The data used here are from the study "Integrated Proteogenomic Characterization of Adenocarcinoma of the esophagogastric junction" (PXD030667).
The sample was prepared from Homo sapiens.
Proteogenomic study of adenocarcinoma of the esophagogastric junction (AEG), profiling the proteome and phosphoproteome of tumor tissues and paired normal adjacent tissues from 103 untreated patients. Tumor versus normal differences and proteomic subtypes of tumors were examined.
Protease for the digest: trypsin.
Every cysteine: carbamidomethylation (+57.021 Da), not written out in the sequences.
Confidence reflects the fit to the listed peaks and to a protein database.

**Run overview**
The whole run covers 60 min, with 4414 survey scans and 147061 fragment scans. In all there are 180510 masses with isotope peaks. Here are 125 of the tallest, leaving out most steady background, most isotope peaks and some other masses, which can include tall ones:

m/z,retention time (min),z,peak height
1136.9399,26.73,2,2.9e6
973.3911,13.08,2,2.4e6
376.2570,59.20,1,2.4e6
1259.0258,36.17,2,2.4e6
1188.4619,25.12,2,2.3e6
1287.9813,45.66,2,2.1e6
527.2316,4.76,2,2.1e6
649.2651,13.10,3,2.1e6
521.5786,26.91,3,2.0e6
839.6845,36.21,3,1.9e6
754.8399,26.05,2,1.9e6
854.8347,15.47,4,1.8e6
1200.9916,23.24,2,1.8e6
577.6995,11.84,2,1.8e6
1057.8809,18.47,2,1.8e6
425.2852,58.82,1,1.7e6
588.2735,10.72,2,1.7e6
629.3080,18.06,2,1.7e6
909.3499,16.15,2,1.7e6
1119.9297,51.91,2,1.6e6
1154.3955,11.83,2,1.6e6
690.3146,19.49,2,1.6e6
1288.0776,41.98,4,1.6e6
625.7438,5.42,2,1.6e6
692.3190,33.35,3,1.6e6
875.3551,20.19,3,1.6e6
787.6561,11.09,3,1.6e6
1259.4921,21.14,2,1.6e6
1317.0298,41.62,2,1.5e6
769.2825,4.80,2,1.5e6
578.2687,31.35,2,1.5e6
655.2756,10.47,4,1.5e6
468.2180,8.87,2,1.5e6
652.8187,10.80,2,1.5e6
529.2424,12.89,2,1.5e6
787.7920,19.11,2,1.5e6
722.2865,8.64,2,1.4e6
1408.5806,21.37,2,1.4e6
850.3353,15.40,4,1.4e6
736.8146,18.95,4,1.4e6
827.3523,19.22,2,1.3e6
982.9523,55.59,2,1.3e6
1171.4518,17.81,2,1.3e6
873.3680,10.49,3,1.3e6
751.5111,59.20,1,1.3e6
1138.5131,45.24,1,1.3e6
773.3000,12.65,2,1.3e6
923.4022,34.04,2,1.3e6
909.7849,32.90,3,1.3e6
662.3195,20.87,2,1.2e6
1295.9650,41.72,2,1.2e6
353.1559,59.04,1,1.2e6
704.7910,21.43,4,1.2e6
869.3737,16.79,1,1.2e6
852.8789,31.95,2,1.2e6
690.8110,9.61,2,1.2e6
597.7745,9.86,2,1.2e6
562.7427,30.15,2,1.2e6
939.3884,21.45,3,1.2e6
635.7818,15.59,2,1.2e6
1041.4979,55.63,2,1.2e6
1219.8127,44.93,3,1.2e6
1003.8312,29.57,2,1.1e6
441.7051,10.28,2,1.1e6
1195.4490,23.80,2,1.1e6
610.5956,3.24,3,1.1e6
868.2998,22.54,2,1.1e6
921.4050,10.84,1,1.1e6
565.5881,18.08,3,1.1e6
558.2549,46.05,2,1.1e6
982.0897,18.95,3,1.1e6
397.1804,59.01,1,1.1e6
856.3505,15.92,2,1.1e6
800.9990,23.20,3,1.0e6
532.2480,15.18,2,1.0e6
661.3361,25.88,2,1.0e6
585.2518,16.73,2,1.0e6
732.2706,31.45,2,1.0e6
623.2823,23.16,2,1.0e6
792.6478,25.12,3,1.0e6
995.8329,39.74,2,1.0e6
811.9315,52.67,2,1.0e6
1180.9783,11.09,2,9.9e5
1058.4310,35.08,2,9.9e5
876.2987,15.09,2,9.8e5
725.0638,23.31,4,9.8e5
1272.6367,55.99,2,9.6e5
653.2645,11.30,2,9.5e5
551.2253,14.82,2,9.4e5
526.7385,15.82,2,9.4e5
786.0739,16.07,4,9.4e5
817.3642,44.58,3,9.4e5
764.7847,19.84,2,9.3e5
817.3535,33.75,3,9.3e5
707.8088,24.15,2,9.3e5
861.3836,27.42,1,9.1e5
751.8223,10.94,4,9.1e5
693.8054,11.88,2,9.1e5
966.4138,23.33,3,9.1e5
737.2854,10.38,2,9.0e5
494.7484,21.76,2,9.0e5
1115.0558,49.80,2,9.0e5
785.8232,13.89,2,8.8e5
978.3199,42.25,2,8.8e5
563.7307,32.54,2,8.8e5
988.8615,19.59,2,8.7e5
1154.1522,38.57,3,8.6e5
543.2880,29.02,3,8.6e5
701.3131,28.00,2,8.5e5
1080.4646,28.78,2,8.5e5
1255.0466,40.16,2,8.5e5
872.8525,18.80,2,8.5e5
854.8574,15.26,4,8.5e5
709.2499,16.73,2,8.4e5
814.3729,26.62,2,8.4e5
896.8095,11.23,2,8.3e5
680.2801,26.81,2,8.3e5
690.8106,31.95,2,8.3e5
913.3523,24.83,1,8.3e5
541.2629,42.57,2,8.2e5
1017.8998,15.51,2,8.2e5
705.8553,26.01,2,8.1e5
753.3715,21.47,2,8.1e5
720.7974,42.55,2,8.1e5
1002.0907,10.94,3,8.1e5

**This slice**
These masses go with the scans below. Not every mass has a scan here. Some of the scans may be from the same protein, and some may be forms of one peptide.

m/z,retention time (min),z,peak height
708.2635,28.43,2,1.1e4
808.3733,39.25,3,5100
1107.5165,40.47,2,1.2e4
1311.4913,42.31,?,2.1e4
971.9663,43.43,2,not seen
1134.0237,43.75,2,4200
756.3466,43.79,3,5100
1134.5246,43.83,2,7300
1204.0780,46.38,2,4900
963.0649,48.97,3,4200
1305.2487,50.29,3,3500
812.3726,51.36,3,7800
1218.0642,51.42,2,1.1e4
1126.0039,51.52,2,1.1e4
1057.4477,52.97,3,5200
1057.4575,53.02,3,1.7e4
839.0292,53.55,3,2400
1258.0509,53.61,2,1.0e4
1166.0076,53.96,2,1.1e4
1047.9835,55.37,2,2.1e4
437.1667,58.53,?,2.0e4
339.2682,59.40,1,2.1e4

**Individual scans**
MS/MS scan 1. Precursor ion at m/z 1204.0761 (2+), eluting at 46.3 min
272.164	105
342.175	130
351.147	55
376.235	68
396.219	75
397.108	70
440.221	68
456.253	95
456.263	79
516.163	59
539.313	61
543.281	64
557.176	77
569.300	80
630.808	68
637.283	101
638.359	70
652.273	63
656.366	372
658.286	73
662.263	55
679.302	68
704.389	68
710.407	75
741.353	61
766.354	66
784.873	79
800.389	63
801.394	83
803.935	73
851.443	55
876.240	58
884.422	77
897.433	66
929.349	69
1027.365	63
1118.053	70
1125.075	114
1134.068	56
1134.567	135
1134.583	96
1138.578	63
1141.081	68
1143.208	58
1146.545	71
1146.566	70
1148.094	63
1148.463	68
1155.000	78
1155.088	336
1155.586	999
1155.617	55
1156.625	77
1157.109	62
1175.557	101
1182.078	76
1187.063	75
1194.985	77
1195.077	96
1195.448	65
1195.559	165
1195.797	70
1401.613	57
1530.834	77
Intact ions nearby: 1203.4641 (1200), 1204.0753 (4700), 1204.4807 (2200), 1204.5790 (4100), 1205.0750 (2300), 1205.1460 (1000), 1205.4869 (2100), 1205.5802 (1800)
Sequence: RRGSDIDNPTLT[Phospho]VMDISPPSR
Estimated probability: 0.20
Other contenders: RRGSDIDNPT[Phospho]LTVMDISPPSR (0.15); RRGSDIDNPTLTVMDIS[Phospho]PPSR (0.15); RRGS[Phospho]DIDNPTLTVMDISPPSR (0.10)
Too few site-determining ions to place the modification firmly.
From: Mitogen-activated protein kinase kinase kinase 2 (MAP3K2, Q9Y2U5), if the peptide is right
Annotation for the first candidate:
y(3)-NH3+	342.175
y(4)+	456.253
y(5)+	543.281
y(6)-H2O+	638.359
y(6)+	656.366
b(7)+	800.389
y(8)-H2O+	884.422
b(8)-NH3+	897.433
precursor-H3PO4++	1155.088
precursor-H2O++	1195.077
precursor-NH3++	1195.559

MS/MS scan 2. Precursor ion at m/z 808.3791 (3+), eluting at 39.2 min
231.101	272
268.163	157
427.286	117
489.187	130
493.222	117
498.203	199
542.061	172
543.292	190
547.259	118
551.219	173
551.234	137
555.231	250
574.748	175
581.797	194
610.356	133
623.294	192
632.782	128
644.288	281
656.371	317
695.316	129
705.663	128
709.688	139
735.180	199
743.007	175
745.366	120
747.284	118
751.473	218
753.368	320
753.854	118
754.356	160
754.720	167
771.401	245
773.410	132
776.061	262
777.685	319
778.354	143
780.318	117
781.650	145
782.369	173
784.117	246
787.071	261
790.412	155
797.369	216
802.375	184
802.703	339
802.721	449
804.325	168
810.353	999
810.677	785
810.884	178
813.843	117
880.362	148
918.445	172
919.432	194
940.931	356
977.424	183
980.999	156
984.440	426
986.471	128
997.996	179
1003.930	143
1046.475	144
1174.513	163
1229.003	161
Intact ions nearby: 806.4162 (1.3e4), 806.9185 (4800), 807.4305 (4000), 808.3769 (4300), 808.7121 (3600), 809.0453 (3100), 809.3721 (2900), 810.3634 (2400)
Sequence: RRGS[Phospho]DIDNPTLTVM[Oxidation]DISPPSR
Estimated probability: 0.55
Other contenders: RRGSDIDNPTLT[Phospho]VM[Oxidation]DISPPSR (0.15); RRGSDIDNPT[Phospho]LTVM[Oxidation]DISPPSR (0.15)
Too few site-determining ions to place the modification firmly.
From: Mitogen-activated protein kinase kinase kinase 2 (MAP3K2, Q9Y2U5)
Annotation for the first candidate:
b(8)-NH3++	489.187
y(5)+	543.292
b(11)-H2O++	644.288
y(6)+	656.371
b(12)-NH3++	695.316
b(13)++	753.368
y(7)+	771.401
precursor-H2O+++	802.375
precursor-NH3+++	802.703
b(7)+	880.362
y(8)+	918.445
b(16)++	940.931
b(17)++	984.440
b(10)-H2O+	1174.513

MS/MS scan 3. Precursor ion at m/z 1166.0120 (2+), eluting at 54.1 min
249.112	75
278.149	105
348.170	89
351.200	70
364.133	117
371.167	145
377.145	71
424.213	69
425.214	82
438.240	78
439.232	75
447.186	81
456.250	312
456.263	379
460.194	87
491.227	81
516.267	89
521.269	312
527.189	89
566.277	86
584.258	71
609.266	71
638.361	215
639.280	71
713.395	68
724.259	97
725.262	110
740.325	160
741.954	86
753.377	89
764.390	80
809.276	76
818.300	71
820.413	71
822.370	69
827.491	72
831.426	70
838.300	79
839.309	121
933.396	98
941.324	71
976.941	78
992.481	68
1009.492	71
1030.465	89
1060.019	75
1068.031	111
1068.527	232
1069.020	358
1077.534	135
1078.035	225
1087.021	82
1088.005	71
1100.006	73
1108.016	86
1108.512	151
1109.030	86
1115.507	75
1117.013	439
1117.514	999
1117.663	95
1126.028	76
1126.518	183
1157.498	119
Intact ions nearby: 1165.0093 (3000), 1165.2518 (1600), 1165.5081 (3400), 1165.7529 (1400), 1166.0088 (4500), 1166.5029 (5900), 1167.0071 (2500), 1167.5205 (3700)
Sequence: RGS[Phospho]DIDNPTLTVMDIS[Phospho]PPSR
Estimated probability: 0.90
From: Mitogen-activated protein kinase kinase kinase 2 (MAP3K2, Q9Y2U5)
Annotation:
y(4)-H2O+	438.240
y(4)-NH3+	439.232
y(4)+	456.263
y(6)-H3PO4+	638.361
b(6)+	724.259
b(7)-H3PO4+	740.325
y(7)-H3PO4+	753.377
b(7)+	838.300
precursor-H3PO4++	1117.013
precursor-H3PO4++ 13C	1117.514
precursor-NH3++	1157.498

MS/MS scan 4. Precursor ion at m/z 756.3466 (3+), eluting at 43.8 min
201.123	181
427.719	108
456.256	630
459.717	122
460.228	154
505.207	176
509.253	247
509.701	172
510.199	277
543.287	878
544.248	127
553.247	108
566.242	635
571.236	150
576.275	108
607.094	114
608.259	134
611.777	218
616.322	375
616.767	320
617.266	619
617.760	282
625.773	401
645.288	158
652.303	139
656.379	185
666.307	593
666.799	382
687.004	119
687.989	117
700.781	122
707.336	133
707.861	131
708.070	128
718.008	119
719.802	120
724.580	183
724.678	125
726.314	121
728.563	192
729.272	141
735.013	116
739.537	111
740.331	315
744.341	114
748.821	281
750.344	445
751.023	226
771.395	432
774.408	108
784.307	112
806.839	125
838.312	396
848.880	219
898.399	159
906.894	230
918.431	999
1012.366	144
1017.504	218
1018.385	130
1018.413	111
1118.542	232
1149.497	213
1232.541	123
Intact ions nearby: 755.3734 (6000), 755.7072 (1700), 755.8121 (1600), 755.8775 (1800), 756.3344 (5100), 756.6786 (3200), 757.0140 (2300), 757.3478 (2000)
Sequence: RGS[Phospho]DIDNPTLTVM[Oxidation]DISPPSR
Estimated probability: 0.90
From: Mitogen-activated protein kinase kinase kinase 2 (MAP3K2, Q9Y2U5)
Annotation:
internal-TV	201.123
y(8)-CH4SO++	427.719
y(4)+	456.256
y(8)++	459.717
y(9)++	509.253
b(9)-H2O++	509.701
b(9)-NH3++	510.199
y(5)+	543.287
b(10)-H2O++	566.242
y(11)++	616.322
b(11)-H2O++	616.767
b(11)-NH3++	617.266
b(11)++	625.773
y(6)+	656.379
b(12)-H2O++	666.307
b(12)-NH3++	666.799
precursor-CH4SO+++	735.013
b(7)-H3PO4+	740.331
b(13)++	748.821
precursor-H2O+++	750.344
y(7)+	771.395
b(7)+	838.312
y(8)+	918.431
y(9)+	1017.504
b(9)-H2O+	1018.413
y(10)+	1118.542
b(10)+	1149.497
b(11)-H2O+	1232.541

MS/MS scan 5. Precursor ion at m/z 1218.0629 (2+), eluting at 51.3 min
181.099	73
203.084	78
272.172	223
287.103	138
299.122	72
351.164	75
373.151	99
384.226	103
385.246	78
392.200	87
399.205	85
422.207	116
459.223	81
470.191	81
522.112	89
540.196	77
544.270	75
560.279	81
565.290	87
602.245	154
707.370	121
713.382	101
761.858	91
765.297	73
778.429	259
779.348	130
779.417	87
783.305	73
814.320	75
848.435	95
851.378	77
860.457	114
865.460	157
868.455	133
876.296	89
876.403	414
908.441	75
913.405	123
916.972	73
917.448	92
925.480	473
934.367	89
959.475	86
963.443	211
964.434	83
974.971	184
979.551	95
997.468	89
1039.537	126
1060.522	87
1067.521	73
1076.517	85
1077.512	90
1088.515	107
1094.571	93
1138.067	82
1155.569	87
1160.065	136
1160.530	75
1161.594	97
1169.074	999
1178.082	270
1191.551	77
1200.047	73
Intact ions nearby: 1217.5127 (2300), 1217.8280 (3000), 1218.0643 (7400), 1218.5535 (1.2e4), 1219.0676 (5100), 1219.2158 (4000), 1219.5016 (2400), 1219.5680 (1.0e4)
Sequence: GSDIDNPTLTVMDISPPSRS[Phospho]PR
Estimated probability: 0.85
Other contenders: GSDIDNPTLTVMDISPPS[Phospho]RSPR (0.05)
Too few site-determining ions to place the modification firmly.
From: Mitogen-activated protein kinase kinase kinase 2 (MAP3K2, Q9Y2U5)
Annotation for the first candidate:
y(2)+	272.172
internal-VMDI	459.223
b(5)-H2O+	470.191
b(6)+	602.245
y(13)++	761.858
y(7)-H3PO4+	778.429
y(6)+	779.348
b(8)-NH3+	783.305
y(8)-H3PO4+	865.460
y(16)-H3PO4++	868.455
y(7)+	876.403
y(16)-H2O++	908.441
y(16)++	917.448
y(17)-H3PO4++	925.480
y(8)+	963.443
y(19)-H3PO4++	1039.537
y(9)+	1076.517
y(9)+ 13C	1077.512
y(19)++	1088.515
precursor-H3PO4++	1169.074
y(10)+	1191.551

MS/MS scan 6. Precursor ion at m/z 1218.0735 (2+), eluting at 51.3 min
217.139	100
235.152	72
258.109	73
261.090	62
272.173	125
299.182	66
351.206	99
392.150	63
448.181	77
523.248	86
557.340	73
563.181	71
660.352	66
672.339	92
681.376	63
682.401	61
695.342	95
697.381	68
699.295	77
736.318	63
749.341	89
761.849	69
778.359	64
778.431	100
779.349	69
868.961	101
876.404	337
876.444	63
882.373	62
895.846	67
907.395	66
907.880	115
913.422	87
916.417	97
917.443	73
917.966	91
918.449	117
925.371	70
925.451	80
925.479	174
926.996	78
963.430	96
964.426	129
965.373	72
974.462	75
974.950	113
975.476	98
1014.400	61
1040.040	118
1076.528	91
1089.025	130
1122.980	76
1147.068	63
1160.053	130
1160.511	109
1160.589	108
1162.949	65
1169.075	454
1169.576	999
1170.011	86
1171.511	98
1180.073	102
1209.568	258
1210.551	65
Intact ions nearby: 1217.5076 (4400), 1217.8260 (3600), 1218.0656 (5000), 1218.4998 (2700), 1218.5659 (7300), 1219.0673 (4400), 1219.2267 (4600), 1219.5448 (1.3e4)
The same precursor as scan 5 and at about the same time. Recurring here: scan 5's y(2)+, y(6)+, y(7)+, y(8)+, y(9)+, y(13)++ and y(16)++.
Sequence: GSDIDNPTLTVMDISPPSRS[Phospho]PR
Estimated probability: 0.85
Other contenders: GSDIDNPTLTVMDISPPS[Phospho]RSPR (0.05)
Too few site-determining ions to place the modification firmly.
From: Mitogen-activated protein kinase kinase kinase 2 (MAP3K2, Q9Y2U5)
Annotation for the first candidate:
y(2)+	272.173
y(6)-H3PO4+	681.376
b(7)+	699.295
y(13)++	761.849
y(7)-H3PO4+	778.431
y(6)+	779.349
y(7)+	876.404
b(9)+	913.422
y(16)++	917.443
y(17)-H3PO4++	925.479
y(8)+	963.430
y(17)++	974.462
y(9)+	1076.528
precursor-H3PO4++	1169.075
precursor-H3PO4++ 13C	1169.576
precursor-NH3++	1209.568

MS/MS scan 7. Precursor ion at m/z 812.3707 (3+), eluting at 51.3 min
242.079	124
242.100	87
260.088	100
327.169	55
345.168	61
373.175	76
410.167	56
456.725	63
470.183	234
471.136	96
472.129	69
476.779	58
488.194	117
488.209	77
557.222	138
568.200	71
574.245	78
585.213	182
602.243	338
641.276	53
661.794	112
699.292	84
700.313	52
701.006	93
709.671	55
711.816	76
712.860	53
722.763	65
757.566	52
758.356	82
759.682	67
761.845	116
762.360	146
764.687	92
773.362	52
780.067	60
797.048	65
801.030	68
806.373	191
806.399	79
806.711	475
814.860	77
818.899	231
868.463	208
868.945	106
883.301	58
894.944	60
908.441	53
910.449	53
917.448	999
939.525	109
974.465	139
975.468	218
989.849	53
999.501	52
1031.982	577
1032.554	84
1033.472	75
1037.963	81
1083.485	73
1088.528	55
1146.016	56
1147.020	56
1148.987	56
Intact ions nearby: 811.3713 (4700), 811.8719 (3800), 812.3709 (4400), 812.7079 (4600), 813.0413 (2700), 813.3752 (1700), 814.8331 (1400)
Sequence: GSDIDNPTLTVMDISPPSRS[Phospho]PR
Estimated probability: 0.45
Other contenders: GSDIDNPTLTVMDIS[Phospho]PPSRSPR (0.30); GSDIDNPTLTVMDISPPS[Phospho]RSPR (0.15)
Too few site-determining ions to place the modification firmly.
From: Mitogen-activated protein kinase kinase kinase 2 (MAP3K2, Q9Y2U5)
Annotation for the first candidate:
b(3)-H2O+	242.079
b(3)+	260.088
b(4)+	373.175
b(5)-H2O+	470.183
b(5)+	488.194
a(6)+	574.245
b(6)-NH3+	585.213
b(6)+	602.243
y(11)++	661.794
b(7)+	699.292
y(13)-H3PO4++	712.860
y(13)++	761.845
precursor-H2O+++	806.373
precursor-NH3+++	806.711
y(16)-H3PO4++	868.463
y(16)-H2O++	908.441
y(16)++	917.448
y(17)++	974.465
y(18)++	1031.982
y(19)++	1088.528

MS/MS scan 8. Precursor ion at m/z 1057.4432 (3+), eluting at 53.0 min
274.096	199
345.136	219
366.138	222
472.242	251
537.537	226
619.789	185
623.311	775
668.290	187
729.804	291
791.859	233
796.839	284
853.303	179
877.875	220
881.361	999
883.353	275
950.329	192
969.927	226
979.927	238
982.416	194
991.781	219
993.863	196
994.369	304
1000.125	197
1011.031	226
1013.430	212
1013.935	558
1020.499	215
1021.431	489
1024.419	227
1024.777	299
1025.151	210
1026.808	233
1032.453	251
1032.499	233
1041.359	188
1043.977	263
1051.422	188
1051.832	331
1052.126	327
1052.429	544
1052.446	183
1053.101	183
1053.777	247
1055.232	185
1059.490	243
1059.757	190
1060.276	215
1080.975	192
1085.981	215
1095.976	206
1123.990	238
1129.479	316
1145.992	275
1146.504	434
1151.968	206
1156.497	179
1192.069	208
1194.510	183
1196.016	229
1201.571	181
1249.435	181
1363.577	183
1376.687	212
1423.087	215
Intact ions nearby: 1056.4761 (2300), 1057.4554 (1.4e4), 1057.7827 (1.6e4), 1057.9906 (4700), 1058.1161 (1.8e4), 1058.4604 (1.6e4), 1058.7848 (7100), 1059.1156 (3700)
Sequence: S[Phospho]PVSFSPTDHSLSTSSGSSIFTPEYDDSR
Estimated probability: 0.50
From: Mitogen-activated protein kinase kinase kinase 2 (MAP3K2, Q9Y2U5), if the peptide is right
Annotation:
b(12)++	668.290
b(15)-H2O++	796.839
b(17)++	877.875
y(7)+	881.361
b(8)+	883.353
y(8)+	982.416
b(20)++	1021.431
precursor-H3PO4+++	1024.777
b(21)-H2O++	1085.981
y(9)+	1129.479

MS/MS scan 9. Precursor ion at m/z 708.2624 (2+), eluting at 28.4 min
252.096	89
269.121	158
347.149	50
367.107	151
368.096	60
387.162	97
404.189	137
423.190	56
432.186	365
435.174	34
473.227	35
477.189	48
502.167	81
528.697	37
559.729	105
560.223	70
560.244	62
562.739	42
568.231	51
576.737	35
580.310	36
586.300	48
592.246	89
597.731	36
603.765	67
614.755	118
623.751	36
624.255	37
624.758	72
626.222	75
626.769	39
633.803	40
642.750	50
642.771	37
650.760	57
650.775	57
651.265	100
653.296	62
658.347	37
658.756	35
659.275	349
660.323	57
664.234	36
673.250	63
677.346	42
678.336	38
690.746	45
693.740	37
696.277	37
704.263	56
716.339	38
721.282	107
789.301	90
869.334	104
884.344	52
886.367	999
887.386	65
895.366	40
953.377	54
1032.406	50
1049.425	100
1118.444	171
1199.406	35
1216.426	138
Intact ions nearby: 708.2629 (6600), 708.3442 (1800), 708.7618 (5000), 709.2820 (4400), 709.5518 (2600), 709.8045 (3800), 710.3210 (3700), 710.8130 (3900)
Sequence: AQS[Phospho]YPDNHQEF
Estimated probability: 0.99
From: Mitogen-activated protein kinase kinase kinase 2 (MAP3K2, Q9Y2U5)
Annotation:
b(3)-H3PO4+	269.121
b(3)+	367.107
y(3)+	423.190
b(4)-H3PO4+	432.186
y(7)-NH3++	435.174
y(9)-H3PO4++	559.729
y(4)+	560.244
b(10)-H3PO4++	576.737
internal-PDNHQ	592.246
y(10)-H3PO4++	623.751
y(10)-H3PO4++ 13C	624.255
precursor-H3PO4++	659.275
y(10)-NH3++	664.234
y(6)+	789.301
y(7)-NH3+	869.334
y(7)+	886.367
b(8)-H3PO4+	895.366
y(8)-NH3+	1032.406
y(8)+	1049.425
y(9)-H3PO4+	1118.444
y(9)-NH3+	1199.406
y(9)+	1216.426

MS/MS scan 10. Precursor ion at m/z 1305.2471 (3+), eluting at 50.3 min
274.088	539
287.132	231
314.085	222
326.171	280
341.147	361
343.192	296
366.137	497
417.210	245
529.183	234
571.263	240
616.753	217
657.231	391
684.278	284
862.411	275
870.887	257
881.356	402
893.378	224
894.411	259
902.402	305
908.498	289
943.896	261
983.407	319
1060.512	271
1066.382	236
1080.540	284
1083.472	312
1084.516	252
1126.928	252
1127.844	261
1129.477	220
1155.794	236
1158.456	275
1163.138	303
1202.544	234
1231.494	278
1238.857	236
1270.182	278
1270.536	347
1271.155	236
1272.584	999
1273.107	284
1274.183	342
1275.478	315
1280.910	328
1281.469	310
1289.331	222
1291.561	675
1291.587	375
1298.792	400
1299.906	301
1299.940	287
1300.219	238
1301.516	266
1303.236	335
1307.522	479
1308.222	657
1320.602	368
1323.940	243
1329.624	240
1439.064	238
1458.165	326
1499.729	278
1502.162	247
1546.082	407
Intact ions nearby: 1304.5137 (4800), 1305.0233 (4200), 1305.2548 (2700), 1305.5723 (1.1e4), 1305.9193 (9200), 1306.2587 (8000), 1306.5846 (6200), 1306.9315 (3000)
Sequence: T[Phospho]QGTSLRSPVSFSPTDHSLSTSSGSSIFTPEYDDSR
Estimated probability: 0.25
Other contenders: TQGTSLRS[Phospho]PVSFSPTDHSLSTSSGSSIFTPEYDDSR (0.15); TQGTS[Phospho]LRSPVSFSPTDHSLSTSSGSSIFTPEYDDSR (0.05)
Too few site-determining ions to place the modification firmly.
From: Mitogen-activated protein kinase kinase kinase 2 (MAP3K2, Q9Y2U5), if the peptide is right
Annotation for the first candidate:
y(7)+	881.356
b(8)-H2O+	893.378
y(9)+	1129.477
precursor-H3PO4+++	1272.584
b(28)-NH3++	1458.165
y(28)++	1502.162

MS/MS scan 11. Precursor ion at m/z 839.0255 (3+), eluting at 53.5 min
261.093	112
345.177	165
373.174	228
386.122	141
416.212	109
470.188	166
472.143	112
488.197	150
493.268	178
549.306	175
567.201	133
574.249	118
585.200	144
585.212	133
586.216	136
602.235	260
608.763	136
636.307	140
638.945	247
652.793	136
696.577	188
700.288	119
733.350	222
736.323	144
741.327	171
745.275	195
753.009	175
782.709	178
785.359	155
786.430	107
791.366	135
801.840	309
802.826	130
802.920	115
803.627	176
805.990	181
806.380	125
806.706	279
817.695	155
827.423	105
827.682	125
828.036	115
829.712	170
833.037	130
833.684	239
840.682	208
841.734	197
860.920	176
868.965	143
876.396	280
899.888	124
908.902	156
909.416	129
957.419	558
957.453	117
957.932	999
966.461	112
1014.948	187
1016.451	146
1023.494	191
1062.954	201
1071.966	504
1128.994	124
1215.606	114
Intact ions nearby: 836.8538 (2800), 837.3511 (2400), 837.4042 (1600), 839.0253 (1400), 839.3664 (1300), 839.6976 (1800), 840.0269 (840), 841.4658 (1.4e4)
Compared with scan 5, the neutral mass is about 79.94 Da heavier. The peaks in common include that scan's b(6)+ and y(7)+. Shifted by that mass, divided by the ion's charge: that scan's y(13)++ to 801.840, y(16)++ to 957.419.
Sequence: GSDIDNPTLTVMDIS[Phospho]PPSRS[Phospho]PR
Estimated probability: 0.55
Other contenders: GSDIDNPTLTVMDIS[Phospho]PPS[Phospho]RSPR (0.15); GSDIDNPTLTVMDISPPS[Phospho]RS[Phospho]PR (0.15)
Too few site-determining ions to place the modification firmly.
From: Mitogen-activated protein kinase kinase kinase 2 (MAP3K2, Q9Y2U5)
Annotation for the first candidate:
a(4)+	345.177
b(4)+	373.174
b(5)-H2O+	470.188
b(5)+	488.197
b(6)-NH3+	585.212
b(6)+	602.235
y(11)-H3PO4++	652.793
y(13)++	801.840
precursor-H3PO4+++	806.380
precursor-H2O+++	833.037
y(7)+	876.396
y(15)-H2O++	899.888
y(15)++	908.902
y(16)++	957.419
y(18)-H2O++	1062.954
y(18)++	1071.966

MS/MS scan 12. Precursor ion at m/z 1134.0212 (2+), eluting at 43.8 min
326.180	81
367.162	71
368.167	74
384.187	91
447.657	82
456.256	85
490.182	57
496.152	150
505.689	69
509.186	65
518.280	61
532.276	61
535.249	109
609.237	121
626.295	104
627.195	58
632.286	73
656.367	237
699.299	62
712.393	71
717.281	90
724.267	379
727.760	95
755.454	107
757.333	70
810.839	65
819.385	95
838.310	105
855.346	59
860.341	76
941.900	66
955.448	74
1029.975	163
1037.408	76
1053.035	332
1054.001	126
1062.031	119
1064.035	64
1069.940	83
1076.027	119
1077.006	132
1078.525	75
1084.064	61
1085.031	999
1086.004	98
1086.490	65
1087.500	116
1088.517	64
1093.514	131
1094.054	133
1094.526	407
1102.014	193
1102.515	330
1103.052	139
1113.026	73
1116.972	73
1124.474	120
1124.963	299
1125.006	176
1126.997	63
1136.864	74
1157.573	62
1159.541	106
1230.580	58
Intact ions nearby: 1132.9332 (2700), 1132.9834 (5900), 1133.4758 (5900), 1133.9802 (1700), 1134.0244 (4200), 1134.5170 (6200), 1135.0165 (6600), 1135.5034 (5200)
The same neutral mass as scan 4, at another charge and at about the same time. Recurring here: scan 4's b(7)+, y(4)+ and y(6)+.
Sequence: RGS[Phospho]DIDNPTLTVM[Oxidation]DISPPSR
Estimated probability: 0.90
From: Mitogen-activated protein kinase kinase kinase 2 (MAP3K2, Q9Y2U5)
Annotation:
y(4)+	456.256
b(4)+	496.152
b(5)+	609.237
b(6)-H3PO4+	626.295
y(6)+	656.367
b(6)+	724.267
b(7)+	838.310
precursor-H3PO4++	1085.031
precursor-CH4SO++	1102.014
precursor-CH4SO++ 13C	1102.515
precursor-H2O++	1125.006

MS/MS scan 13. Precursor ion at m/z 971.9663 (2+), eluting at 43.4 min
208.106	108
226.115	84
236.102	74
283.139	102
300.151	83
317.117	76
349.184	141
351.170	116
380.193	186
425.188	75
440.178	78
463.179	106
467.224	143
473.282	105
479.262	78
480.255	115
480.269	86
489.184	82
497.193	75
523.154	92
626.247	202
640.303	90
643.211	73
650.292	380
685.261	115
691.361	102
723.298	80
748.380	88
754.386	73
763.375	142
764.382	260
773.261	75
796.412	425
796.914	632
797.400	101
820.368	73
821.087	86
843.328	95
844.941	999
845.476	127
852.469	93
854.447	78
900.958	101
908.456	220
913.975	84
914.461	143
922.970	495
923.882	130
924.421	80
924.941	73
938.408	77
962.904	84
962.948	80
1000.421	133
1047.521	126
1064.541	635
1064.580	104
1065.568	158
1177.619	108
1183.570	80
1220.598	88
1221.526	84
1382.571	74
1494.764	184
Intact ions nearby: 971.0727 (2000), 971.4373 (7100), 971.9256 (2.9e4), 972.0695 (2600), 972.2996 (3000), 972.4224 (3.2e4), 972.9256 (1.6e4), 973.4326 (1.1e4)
Sequence: S[Phospho]SPPPGYIPDELHQVAR
Estimated probability: 0.45
Other contenders: SS[Phospho]PPPGYIPDELHQVAR (0.45)
Too few site-determining ions to place the modification firmly.
From: Mitogen-activated protein kinase kinase kinase 2 (MAP3K2, Q9Y2U5)
Annotation for the first candidate:
internal-PPPG	349.184
b(4)-H3PO4+	351.170
internal-ELH	380.193
y(4)+	473.282
y(14)++	796.412
y(14)++ 13C	796.914
y(15)++	844.941
y(7)+	852.469
precursor-H3PO4++	922.970
precursor-H2O++	962.948
y(9)-NH3+	1047.521
y(9)+	1064.541
y(10)+	1177.619
y(13)+	1494.764

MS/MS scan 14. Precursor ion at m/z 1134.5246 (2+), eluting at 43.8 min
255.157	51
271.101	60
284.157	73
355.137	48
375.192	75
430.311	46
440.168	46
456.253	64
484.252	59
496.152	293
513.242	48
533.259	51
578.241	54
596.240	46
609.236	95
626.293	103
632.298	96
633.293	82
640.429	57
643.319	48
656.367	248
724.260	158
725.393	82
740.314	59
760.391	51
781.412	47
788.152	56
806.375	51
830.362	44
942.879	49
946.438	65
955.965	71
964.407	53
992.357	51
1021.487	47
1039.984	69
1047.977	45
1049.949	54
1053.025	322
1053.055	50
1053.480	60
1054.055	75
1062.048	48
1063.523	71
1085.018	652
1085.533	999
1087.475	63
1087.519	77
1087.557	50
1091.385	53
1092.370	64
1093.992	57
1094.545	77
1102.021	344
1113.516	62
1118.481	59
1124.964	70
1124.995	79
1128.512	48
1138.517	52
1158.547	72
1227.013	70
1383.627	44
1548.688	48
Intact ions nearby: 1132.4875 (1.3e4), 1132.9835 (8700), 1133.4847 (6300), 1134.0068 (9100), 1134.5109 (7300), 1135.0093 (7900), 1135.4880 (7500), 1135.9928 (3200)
Sequence: RGS[Phospho]DIDNPTLTVM[Oxidation]DISPPSR at M+1
Estimated probability: 0.85
From: Mitogen-activated protein kinase kinase kinase 2 (MAP3K2, Q9Y2U5)
Annotation:
y(4)+	456.253
b(4)+	496.152
b(5)+	609.236
y(6)+	656.367
b(6)+	724.260
b(13)-NH3++	740.314
precursor-H3PO4++	1085.018
precursor-CH4SO++	1102.021

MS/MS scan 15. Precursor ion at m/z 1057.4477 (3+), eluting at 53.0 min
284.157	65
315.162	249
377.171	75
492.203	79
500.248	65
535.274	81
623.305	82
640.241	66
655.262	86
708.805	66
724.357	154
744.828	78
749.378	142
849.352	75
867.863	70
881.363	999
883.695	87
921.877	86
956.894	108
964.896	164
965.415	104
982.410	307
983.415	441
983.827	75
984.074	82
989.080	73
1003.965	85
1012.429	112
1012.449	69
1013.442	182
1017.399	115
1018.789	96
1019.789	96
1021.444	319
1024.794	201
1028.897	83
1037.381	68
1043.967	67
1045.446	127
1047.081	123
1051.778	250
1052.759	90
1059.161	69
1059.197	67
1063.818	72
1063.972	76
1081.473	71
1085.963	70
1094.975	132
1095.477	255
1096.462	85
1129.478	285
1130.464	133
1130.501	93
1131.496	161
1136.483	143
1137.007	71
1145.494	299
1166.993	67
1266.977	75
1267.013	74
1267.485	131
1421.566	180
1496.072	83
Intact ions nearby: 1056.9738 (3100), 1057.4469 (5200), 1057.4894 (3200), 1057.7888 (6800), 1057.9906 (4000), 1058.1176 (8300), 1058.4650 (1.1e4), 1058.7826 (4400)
Sequence: SPVSFS[Phospho]PTDHSLSTSSGSSIFTPEYDDSR
Estimated probability: 0.30
Other contenders: S[Phospho]PVSFSPTDHSLSTSSGSSIFTPEYDDSR (0.20); SPVSFSPTDHSLS[Phospho]TSSGSSIFTPEYDDSR (0.10); SPVSFSPTDHS[Phospho]LSTSSGSSIFTPEYDDSR (0.10)
Too few site-determining ions to place the modification firmly.
From: Mitogen-activated protein kinase kinase kinase 2 (MAP3K2, Q9Y2U5), if the peptide is right
Annotation for the first candidate:
b(3)+	284.157
y(3)+	377.171
y(4)+	492.203
b(5)-H2O+	500.248
y(5)+	655.262
y(12)++	708.805
b(16)++	849.352
y(7)+	881.363
b(19)++	964.896
y(8)+	982.410
b(20)-H2O++	1012.429
b(20)++	1021.444
precursor-H3PO4+++	1024.794
precursor-NH3+++	1051.778
b(21)-H2O++	1085.963
b(21)++	1094.975
b(21)++ 13C	1095.477
y(9)+	1129.478
b(22)-H2O++	1136.483
b(22)++	1145.494

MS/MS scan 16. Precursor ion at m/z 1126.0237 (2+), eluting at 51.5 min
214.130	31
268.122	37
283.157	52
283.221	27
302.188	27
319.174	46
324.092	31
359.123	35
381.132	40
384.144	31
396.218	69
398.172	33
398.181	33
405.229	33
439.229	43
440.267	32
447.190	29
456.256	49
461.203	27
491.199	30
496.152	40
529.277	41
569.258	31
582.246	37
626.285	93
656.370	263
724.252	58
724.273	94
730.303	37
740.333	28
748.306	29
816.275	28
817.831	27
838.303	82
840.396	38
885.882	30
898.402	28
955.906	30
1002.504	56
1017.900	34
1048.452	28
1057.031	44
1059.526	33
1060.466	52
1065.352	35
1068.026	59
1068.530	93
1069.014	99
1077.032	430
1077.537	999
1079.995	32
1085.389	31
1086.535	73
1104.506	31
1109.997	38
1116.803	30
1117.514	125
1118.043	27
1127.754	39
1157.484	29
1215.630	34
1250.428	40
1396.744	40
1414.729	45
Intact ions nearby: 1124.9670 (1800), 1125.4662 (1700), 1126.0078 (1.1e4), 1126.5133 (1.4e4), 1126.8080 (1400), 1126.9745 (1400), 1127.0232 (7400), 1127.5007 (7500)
Relative to scan 3, the neutral mass is about 79.98 Da lighter. Recurring here: that scan's b(6)+, b(7)+ and y(4)+.
Sequence: RGS[Phospho]DIDNPTLTVMDISPPSR
Estimated probability: 0.90
From: Mitogen-activated protein kinase kinase kinase 2 (MAP3K2, Q9Y2U5)
Annotation:
b(2)+	214.130
b(3)+	381.132
b(4)-H3PO4+	398.181
y(4)-NH3+	439.229
internal-TVMD	447.190
y(4)+	456.256
b(4)+	496.152
b(6)-H3PO4+	626.285
y(6)+	656.370
b(6)+	724.273
b(7)-H3PO4+	740.333
b(7)+	838.303
b(16)++	898.402
precursor-H3PO4++	1077.032
precursor-H3PO4++ 13C	1077.537
precursor-NH3++	1117.514
y(11)+	1215.630

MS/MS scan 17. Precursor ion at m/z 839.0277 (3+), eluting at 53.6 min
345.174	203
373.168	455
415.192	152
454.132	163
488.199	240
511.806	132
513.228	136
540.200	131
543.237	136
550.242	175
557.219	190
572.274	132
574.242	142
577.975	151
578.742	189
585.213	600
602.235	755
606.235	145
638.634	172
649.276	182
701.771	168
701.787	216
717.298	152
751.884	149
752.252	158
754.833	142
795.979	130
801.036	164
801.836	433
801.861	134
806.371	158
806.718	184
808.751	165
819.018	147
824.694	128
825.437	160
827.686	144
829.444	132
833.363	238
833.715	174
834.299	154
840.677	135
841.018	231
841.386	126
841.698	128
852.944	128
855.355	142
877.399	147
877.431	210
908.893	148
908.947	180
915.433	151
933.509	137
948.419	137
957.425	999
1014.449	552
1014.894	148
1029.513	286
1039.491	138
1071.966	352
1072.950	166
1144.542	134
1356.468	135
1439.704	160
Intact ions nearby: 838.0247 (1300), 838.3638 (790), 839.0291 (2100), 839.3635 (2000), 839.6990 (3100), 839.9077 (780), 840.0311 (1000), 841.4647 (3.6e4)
Sequence: GSDIDNPTLTVMDIS[Phospho]PPSRS[Phospho]PR
Estimated probability: 0.45
Other contenders: GSDIDNPTLTVMDISPPS[Phospho]RS[Phospho]PR (0.15); GSDIDNPTLTVMDIS[Phospho]PPS[Phospho]RSPR (0.15); GSDIDNPTLT[Phospho]VMDIS[Phospho]PPSRSPR (0.05)
Too few site-determining ions to place the modification firmly.
From: Mitogen-activated protein kinase kinase kinase 2 (MAP3K2, Q9Y2U5), if the peptide is right
Annotation for the first candidate:
a(4)+	345.174
b(4)+	373.168
b(5)+	488.199
a(6)+	574.242
y(9)++	578.742
b(6)-NH3+	585.213
b(6)+	602.235
y(11)++	701.787
y(13)++	801.836
precursor-H3PO4+++	806.371
precursor-NH3+++	833.363
y(15)++	908.893
y(16)-H2O++	948.419
y(16)++	957.425
y(17)++	1014.449
y(18)++	1071.966

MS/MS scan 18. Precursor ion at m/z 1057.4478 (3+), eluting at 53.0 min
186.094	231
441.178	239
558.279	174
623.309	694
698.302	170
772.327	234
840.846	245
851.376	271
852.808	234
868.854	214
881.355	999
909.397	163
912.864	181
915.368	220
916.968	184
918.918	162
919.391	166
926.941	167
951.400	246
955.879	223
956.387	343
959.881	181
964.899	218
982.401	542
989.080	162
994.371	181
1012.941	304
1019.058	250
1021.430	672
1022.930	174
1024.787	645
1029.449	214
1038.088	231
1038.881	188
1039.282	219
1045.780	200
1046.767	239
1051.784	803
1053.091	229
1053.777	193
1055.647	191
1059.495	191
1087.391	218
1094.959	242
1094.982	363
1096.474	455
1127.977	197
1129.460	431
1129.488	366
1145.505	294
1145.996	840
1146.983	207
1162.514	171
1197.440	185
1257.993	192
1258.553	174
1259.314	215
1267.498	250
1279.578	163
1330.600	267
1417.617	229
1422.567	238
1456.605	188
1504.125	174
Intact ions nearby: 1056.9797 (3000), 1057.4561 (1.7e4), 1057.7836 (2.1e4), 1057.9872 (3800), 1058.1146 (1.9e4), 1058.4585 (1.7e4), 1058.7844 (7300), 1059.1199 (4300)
Sequence: S[Phospho]PVSFSPTDHSLSTSSGSSIFTPEYDDSR
Estimated probability: 0.50
From: Mitogen-activated protein kinase kinase kinase 2 (MAP3K2, Q9Y2U5), if the peptide is right
Annotation:
y(7)++	441.178
y(14)-NH3++	772.327
b(17)-H2O++	868.854
y(7)+	881.355
y(17)-H2O++	909.397
b(19)-H2O++	955.879
b(19)-H2O++ 13C	956.387
b(19)++	964.899
y(8)+	982.401
b(20)++	1021.430
precursor-H3PO4+++	1024.787
precursor-NH3+++	1051.784
b(21)++	1094.982
y(9)+	1129.488
b(22)++	1145.505
b(24)++	1258.553
b(13)+	1422.567
y(13)-NH3+	1456.605

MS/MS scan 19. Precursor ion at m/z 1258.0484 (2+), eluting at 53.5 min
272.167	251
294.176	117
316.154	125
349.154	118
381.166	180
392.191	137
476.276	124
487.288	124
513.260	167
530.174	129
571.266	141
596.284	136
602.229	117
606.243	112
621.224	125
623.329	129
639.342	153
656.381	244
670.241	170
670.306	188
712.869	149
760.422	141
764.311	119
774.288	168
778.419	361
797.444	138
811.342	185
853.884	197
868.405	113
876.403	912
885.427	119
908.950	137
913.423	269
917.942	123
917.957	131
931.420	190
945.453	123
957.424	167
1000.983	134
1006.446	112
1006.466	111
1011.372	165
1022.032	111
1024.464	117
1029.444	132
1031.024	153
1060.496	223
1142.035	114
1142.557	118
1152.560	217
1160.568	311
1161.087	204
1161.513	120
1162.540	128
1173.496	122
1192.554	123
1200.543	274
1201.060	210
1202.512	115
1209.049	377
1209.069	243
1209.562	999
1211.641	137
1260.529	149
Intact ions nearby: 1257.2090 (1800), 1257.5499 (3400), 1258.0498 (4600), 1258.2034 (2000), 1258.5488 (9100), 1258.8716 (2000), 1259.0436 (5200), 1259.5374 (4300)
Compared with scan 6, this peptide measures about 79.95 Da heavier. Shared peaks include scan 6's b(9)+, y(2)+ and y(7)+. Moved by the same mass, divided by the ion's charge: scan 6's y(16)++ to 957.424.
Sequence: GSDIDNPTLTVMDIS[Phospho]PPSRS[Phospho]PR
Estimated probability: 0.50
From: Mitogen-activated protein kinase kinase kinase 2 (MAP3K2, Q9Y2U5), if the peptide is right
Annotation:
y(2)+	272.167
y(7)-H3PO4+	778.419
y(7)+	876.403
a(9)+	885.427
b(9)+	913.423
y(16)++	957.424
precursor-H3PO4++	1209.069

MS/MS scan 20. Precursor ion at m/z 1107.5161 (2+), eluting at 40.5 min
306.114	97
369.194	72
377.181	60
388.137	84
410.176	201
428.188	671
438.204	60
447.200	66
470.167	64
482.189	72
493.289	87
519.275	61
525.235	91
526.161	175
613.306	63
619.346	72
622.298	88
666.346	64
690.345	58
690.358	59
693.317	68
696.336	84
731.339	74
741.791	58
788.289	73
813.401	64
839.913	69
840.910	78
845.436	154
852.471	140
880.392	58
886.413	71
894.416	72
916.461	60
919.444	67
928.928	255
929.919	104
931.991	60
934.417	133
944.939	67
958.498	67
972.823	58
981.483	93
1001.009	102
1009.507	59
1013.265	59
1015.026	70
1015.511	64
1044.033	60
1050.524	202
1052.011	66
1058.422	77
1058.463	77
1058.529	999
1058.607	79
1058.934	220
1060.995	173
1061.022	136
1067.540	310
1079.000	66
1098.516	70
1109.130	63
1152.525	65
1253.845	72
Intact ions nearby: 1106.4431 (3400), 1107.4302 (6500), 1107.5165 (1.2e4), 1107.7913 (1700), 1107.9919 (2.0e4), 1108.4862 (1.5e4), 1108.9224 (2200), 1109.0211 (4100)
Sequence: DRSS[Phospho]PPPGYIPDELHQVAR
Estimated probability: 0.85
Other contenders: DRS[Phospho]SPPPGYIPDELHQVAR (0.05)
Too few site-determining ions to place the modification firmly.
From: Mitogen-activated protein kinase kinase kinase 2 (MAP3K2, Q9Y2U5)
Annotation for the first candidate:
b(4)-H3PO4+	428.188
b(5)-H3PO4+	525.235
b(4)+	526.161
b(6)-H3PO4+	622.298
y(12)-H2O++	690.358
y(7)+	852.471
b(16)-H3PO4++	886.413
y(16)-H2O++	919.444
y(18)-H3PO4++	1001.009
precursor-H3PO4++	1058.529
precursor-H2O++	1098.516

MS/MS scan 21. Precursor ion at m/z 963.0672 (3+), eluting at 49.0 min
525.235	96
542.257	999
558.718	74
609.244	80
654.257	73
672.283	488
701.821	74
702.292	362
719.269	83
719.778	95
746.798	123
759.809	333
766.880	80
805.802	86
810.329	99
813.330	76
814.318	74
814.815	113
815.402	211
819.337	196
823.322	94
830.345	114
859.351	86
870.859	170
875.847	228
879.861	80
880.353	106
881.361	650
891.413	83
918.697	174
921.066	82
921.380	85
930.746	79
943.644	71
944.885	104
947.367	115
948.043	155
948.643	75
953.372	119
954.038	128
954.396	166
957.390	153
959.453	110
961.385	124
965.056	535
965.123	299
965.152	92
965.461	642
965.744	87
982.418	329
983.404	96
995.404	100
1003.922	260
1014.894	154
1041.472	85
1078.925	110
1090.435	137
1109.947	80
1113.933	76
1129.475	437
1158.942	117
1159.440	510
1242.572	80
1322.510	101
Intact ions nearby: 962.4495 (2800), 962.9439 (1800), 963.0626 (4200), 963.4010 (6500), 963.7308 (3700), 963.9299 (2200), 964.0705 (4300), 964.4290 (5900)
Sequence: SFS[Phospho]PTDHSLSTSSGSSIFTPEYDDSR
Estimated probability: 0.15
Other contenders: S[Phospho]FSPTDHSLSTSSGSSIFTPEYDDSR (0.10); SFSPTDHSLS[Phospho]TSSGSSIFTPEYDDSR (0.10)
Too few site-determining ions to place the modification firmly.
From: Mitogen-activated protein kinase kinase kinase 2 (MAP3K2, Q9Y2U5), if the peptide is right
Annotation for the first candidate:
b(16)-H2O++	814.318
b(16)-H2O++ 13C	814.815
b(16)++	823.322
b(17)-H2O++	870.859
b(17)++	879.861
y(7)+	881.361
precursor-NH3+++	957.390
y(8)+	982.418
b(19)++	1003.922
b(10)-H3PO4+	1041.472
y(9)+	1129.475
y(10)+	1242.572

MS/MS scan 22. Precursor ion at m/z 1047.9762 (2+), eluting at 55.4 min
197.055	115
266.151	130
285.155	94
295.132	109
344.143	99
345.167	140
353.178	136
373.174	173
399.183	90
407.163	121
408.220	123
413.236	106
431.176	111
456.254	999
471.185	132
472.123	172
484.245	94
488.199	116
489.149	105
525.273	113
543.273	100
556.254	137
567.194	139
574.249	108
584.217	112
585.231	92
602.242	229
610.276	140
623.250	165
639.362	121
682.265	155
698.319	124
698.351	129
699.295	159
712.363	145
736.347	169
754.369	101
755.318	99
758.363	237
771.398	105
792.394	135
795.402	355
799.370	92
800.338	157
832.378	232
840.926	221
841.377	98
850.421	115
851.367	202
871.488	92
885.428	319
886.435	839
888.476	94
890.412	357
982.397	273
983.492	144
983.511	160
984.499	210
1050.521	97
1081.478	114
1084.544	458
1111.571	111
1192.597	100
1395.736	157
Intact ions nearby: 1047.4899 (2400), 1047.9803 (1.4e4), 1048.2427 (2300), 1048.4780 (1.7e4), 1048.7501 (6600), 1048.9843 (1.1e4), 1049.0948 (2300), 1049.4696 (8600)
Against scan 3, the neutral mass is about 236.07 Da lighter. Shared peaks include scan 3's y(4)+. Moved by the same mass: scan 3's b(6)+ to 488.199 (b(5)+ here), b(7)+ to 602.242 (b(6)+ here).
Sequence: GSDIDNPTLTVMDIS[Phospho]PPSR
Estimated probability: 0.98
From: Mitogen-activated protein kinase kinase kinase 2 (MAP3K2, Q9Y2U5)
Annotation:
internal-DID	344.143
b(4)+	373.174
internal-SDID	431.176
y(4)+	456.254
b(5)+	488.199
y(5)-H3PO4+	525.273
a(6)+	574.249
b(6)+	602.242
y(5)+	623.250
b(7)-NH3+	682.265
b(7)+	699.295
y(6)+	736.347
b(8)+	800.338
y(7)+	851.367
y(8)+	982.397
y(9)-H3PO4+	983.492
y(9)+	1081.478
y(10)-H3PO4+	1084.544
y(13)-H3PO4+	1395.736

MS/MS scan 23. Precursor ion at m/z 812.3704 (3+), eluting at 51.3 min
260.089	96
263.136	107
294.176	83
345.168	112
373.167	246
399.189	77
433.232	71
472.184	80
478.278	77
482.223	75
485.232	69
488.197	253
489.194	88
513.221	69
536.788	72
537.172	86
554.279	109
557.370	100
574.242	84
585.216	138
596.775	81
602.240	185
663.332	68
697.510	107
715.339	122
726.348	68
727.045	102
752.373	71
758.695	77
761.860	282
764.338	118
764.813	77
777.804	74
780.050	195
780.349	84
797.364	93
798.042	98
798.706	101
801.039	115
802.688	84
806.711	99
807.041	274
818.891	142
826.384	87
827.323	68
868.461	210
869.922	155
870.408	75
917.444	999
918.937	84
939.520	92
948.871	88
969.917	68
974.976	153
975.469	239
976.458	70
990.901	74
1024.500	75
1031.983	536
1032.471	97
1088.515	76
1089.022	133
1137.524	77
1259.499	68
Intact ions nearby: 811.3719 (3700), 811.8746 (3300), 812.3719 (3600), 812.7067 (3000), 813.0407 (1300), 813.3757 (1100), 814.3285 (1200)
Sequence: GSDIDNPTLTVMDISPPSRS[Phospho]PR
Estimated probability: 0.40
Other contenders: GSDIDNPTLTVMDIS[Phospho]PPSRSPR (0.35); GSDIDNPTLTVMDISPPS[Phospho]RSPR (0.10)
Too few site-determining ions to place the modification firmly.
From: Mitogen-activated protein kinase kinase kinase 2 (MAP3K2, Q9Y2U5)
Annotation for the first candidate:
b(3)+	260.089
b(4)+	373.167
y(8)-H3PO4++	433.232
y(8)++	482.223
b(5)+	488.197
a(6)+	574.242
b(6)-NH3+	585.216
b(6)+	602.240
y(13)++	761.860
precursor-NH3+++	806.711
precursor-NH3+++ 13C	807.041
y(16)-H3PO4++	868.461
y(16)++	917.444
y(18)++	1031.983
y(19)++	1088.515
y(19)++ 13C	1089.022
y(20)-NH3++	1137.524

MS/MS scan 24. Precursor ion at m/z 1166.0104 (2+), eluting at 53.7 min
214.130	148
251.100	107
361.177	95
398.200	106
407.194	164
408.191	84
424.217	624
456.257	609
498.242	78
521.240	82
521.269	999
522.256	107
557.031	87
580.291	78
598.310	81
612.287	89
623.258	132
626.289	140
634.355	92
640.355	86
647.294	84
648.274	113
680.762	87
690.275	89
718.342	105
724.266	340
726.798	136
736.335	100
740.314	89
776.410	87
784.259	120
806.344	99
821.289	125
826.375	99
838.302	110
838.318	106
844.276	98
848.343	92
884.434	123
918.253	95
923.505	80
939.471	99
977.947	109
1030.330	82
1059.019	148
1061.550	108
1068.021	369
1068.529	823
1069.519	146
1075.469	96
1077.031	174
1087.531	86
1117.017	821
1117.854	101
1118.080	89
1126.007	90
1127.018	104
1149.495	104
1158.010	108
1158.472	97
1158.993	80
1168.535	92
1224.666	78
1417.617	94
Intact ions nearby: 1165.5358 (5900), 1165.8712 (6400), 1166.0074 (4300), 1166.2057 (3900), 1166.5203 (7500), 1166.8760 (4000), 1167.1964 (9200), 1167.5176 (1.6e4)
Same precursor as scan 3 and at about the same time. Recurring here: that scan's b(6)+, b(7)+ and y(4)+.
Sequence: RGS[Phospho]DIDNPTLTVMDIS[Phospho]PPSR
Estimated probability: 0.90
From: Mitogen-activated protein kinase kinase kinase 2 (MAP3K2, Q9Y2U5)
Annotation:
b(2)+	214.130
y(4)+	456.257
y(5)+	623.258
b(6)-H3PO4+	626.289
b(6)+	724.266
y(6)+	736.335
b(7)-NH3+	821.289
b(7)+	838.302
y(8)-H3PO4+	884.434
precursor-H3PO4++	1117.017
b(10)+	1149.495

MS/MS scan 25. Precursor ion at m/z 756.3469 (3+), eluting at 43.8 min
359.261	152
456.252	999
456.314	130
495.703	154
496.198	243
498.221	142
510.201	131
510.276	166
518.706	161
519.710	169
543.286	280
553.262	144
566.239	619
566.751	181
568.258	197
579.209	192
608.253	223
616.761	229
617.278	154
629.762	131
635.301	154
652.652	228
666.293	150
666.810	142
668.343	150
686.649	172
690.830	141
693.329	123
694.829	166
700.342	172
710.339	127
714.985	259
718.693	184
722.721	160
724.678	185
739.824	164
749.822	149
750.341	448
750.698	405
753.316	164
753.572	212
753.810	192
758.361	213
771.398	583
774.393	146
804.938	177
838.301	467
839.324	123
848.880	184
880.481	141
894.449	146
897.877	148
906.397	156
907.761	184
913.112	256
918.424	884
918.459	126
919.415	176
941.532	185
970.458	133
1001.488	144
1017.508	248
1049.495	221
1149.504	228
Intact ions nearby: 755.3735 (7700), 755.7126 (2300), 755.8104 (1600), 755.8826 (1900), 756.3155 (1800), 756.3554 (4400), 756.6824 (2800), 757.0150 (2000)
The same precursor as scan 4 and at about the same time. The peaks in common include scan 4's b(7)+, b(10)+, y(4)+, y(5)+, y(7)+, y(8)+ and y(9)+.
Sequence: RGS[Phospho]DIDNPTLTVM[Oxidation]DISPPSR
Estimated probability: 0.85
From: Mitogen-activated protein kinase kinase kinase 2 (MAP3K2, Q9Y2U5)
Annotation:
y(4)+	456.252
b(9)-NH3++	510.201
b(9)++	518.706
y(5)+	543.286
b(10)-H2O++	566.239
b(11)-H2O++	616.761
b(12)-H2O++	666.293
b(13)-H2O++	739.824
precursor-H2O+++	750.341
y(7)+	771.398
b(7)+	838.301
b(16)-NH3++	897.877
b(16)++	906.397
y(8)+	918.424
y(9)+	1017.508
b(10)+	1149.504

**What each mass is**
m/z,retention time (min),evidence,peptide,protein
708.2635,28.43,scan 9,AQS[Phospho]YPDNHQEF,MAP3K2
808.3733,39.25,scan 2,RRGS[Phospho]DIDNPTLTVM[Oxidation]DISPPSR (site uncertain),MAP3K2
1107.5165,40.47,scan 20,DRSS[Phospho]PPPGYIPDELHQVAR (site uncertain),MAP3K2
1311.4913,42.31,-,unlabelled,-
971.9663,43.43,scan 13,S[Phospho]SPPPGYIPDELHQVAR (site uncertain),MAP3K2
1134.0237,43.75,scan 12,RGS[Phospho]DIDNPTLTVM[Oxidation]DISPPSR,MAP3K2
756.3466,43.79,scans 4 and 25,RGS[Phospho]DIDNPTLTVM[Oxidation]DISPPSR,MAP3K2
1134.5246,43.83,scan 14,RGS[Phospho]DIDNPTLTVM[Oxidation]DISPPSR at M+1,MAP3K2
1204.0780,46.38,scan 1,RRGSDIDNPTLT[Phospho]VMDISPPSR (only a guess),"MAP3K2, if the peptide is right"
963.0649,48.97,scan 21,SFS[Phospho]PTDHSLSTSSGSSIFTPEYDDSR (only a guess),"MAP3K2, if the peptide is right"
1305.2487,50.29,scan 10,T[Phospho]QGTSLRSPVSFSPTDHSLSTSSGSSIFTPEYDDSR (only a guess),"MAP3K2, if the peptide is right"
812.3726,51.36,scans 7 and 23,GSDIDNPTLTVMDISPPSRS[Phospho]PR (site uncertain),MAP3K2
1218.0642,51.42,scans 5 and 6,GSDIDNPTLTVMDISPPSRS[Phospho]PR (site uncertain),MAP3K2
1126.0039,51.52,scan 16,RGS[Phospho]DIDNPTLTVMDISPPSR,MAP3K2
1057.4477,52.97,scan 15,SPVSFS[Phospho]PTDHSLSTSSGSSIFTPEYDDSR (only a guess),"MAP3K2, if the peptide is right"
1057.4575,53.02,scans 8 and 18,S[Phospho]PVSFSPTDHSLSTSSGSSIFTPEYDDSR (uncertain),"MAP3K2, if the peptide is right"
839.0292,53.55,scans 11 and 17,GSDIDNPTLTVMDIS[Phospho]PPSRS[Phospho]PR (site uncertain),MAP3K2
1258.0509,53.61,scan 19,GSDIDNPTLTVMDIS[Phospho]PPSRS[Phospho]PR (uncertain),"MAP3K2, if the peptide is right"
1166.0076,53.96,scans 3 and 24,RGS[Phospho]DIDNPTLTVMDIS[Phospho]PPSR,MAP3K2
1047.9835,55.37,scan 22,GSDIDNPTLTVMDIS[Phospho]PPSR,MAP3K2
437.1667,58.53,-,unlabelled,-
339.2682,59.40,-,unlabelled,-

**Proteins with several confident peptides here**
- Scans 2, 3, 4, 5, 6, 7, 9, 11, 12, 13, 14, 16, 20, 22, 23, 24 and 25: 7 peptides of Mitogen-activated protein kinase kinase kinase 2 (MAP3K2, Q9Y2U5). These scans cover residues 161-179, 237-247 and 328-351 of its 619 residues. Scans 1, 8, 10, 15, 17, 18, 19 and 21 may belong here too.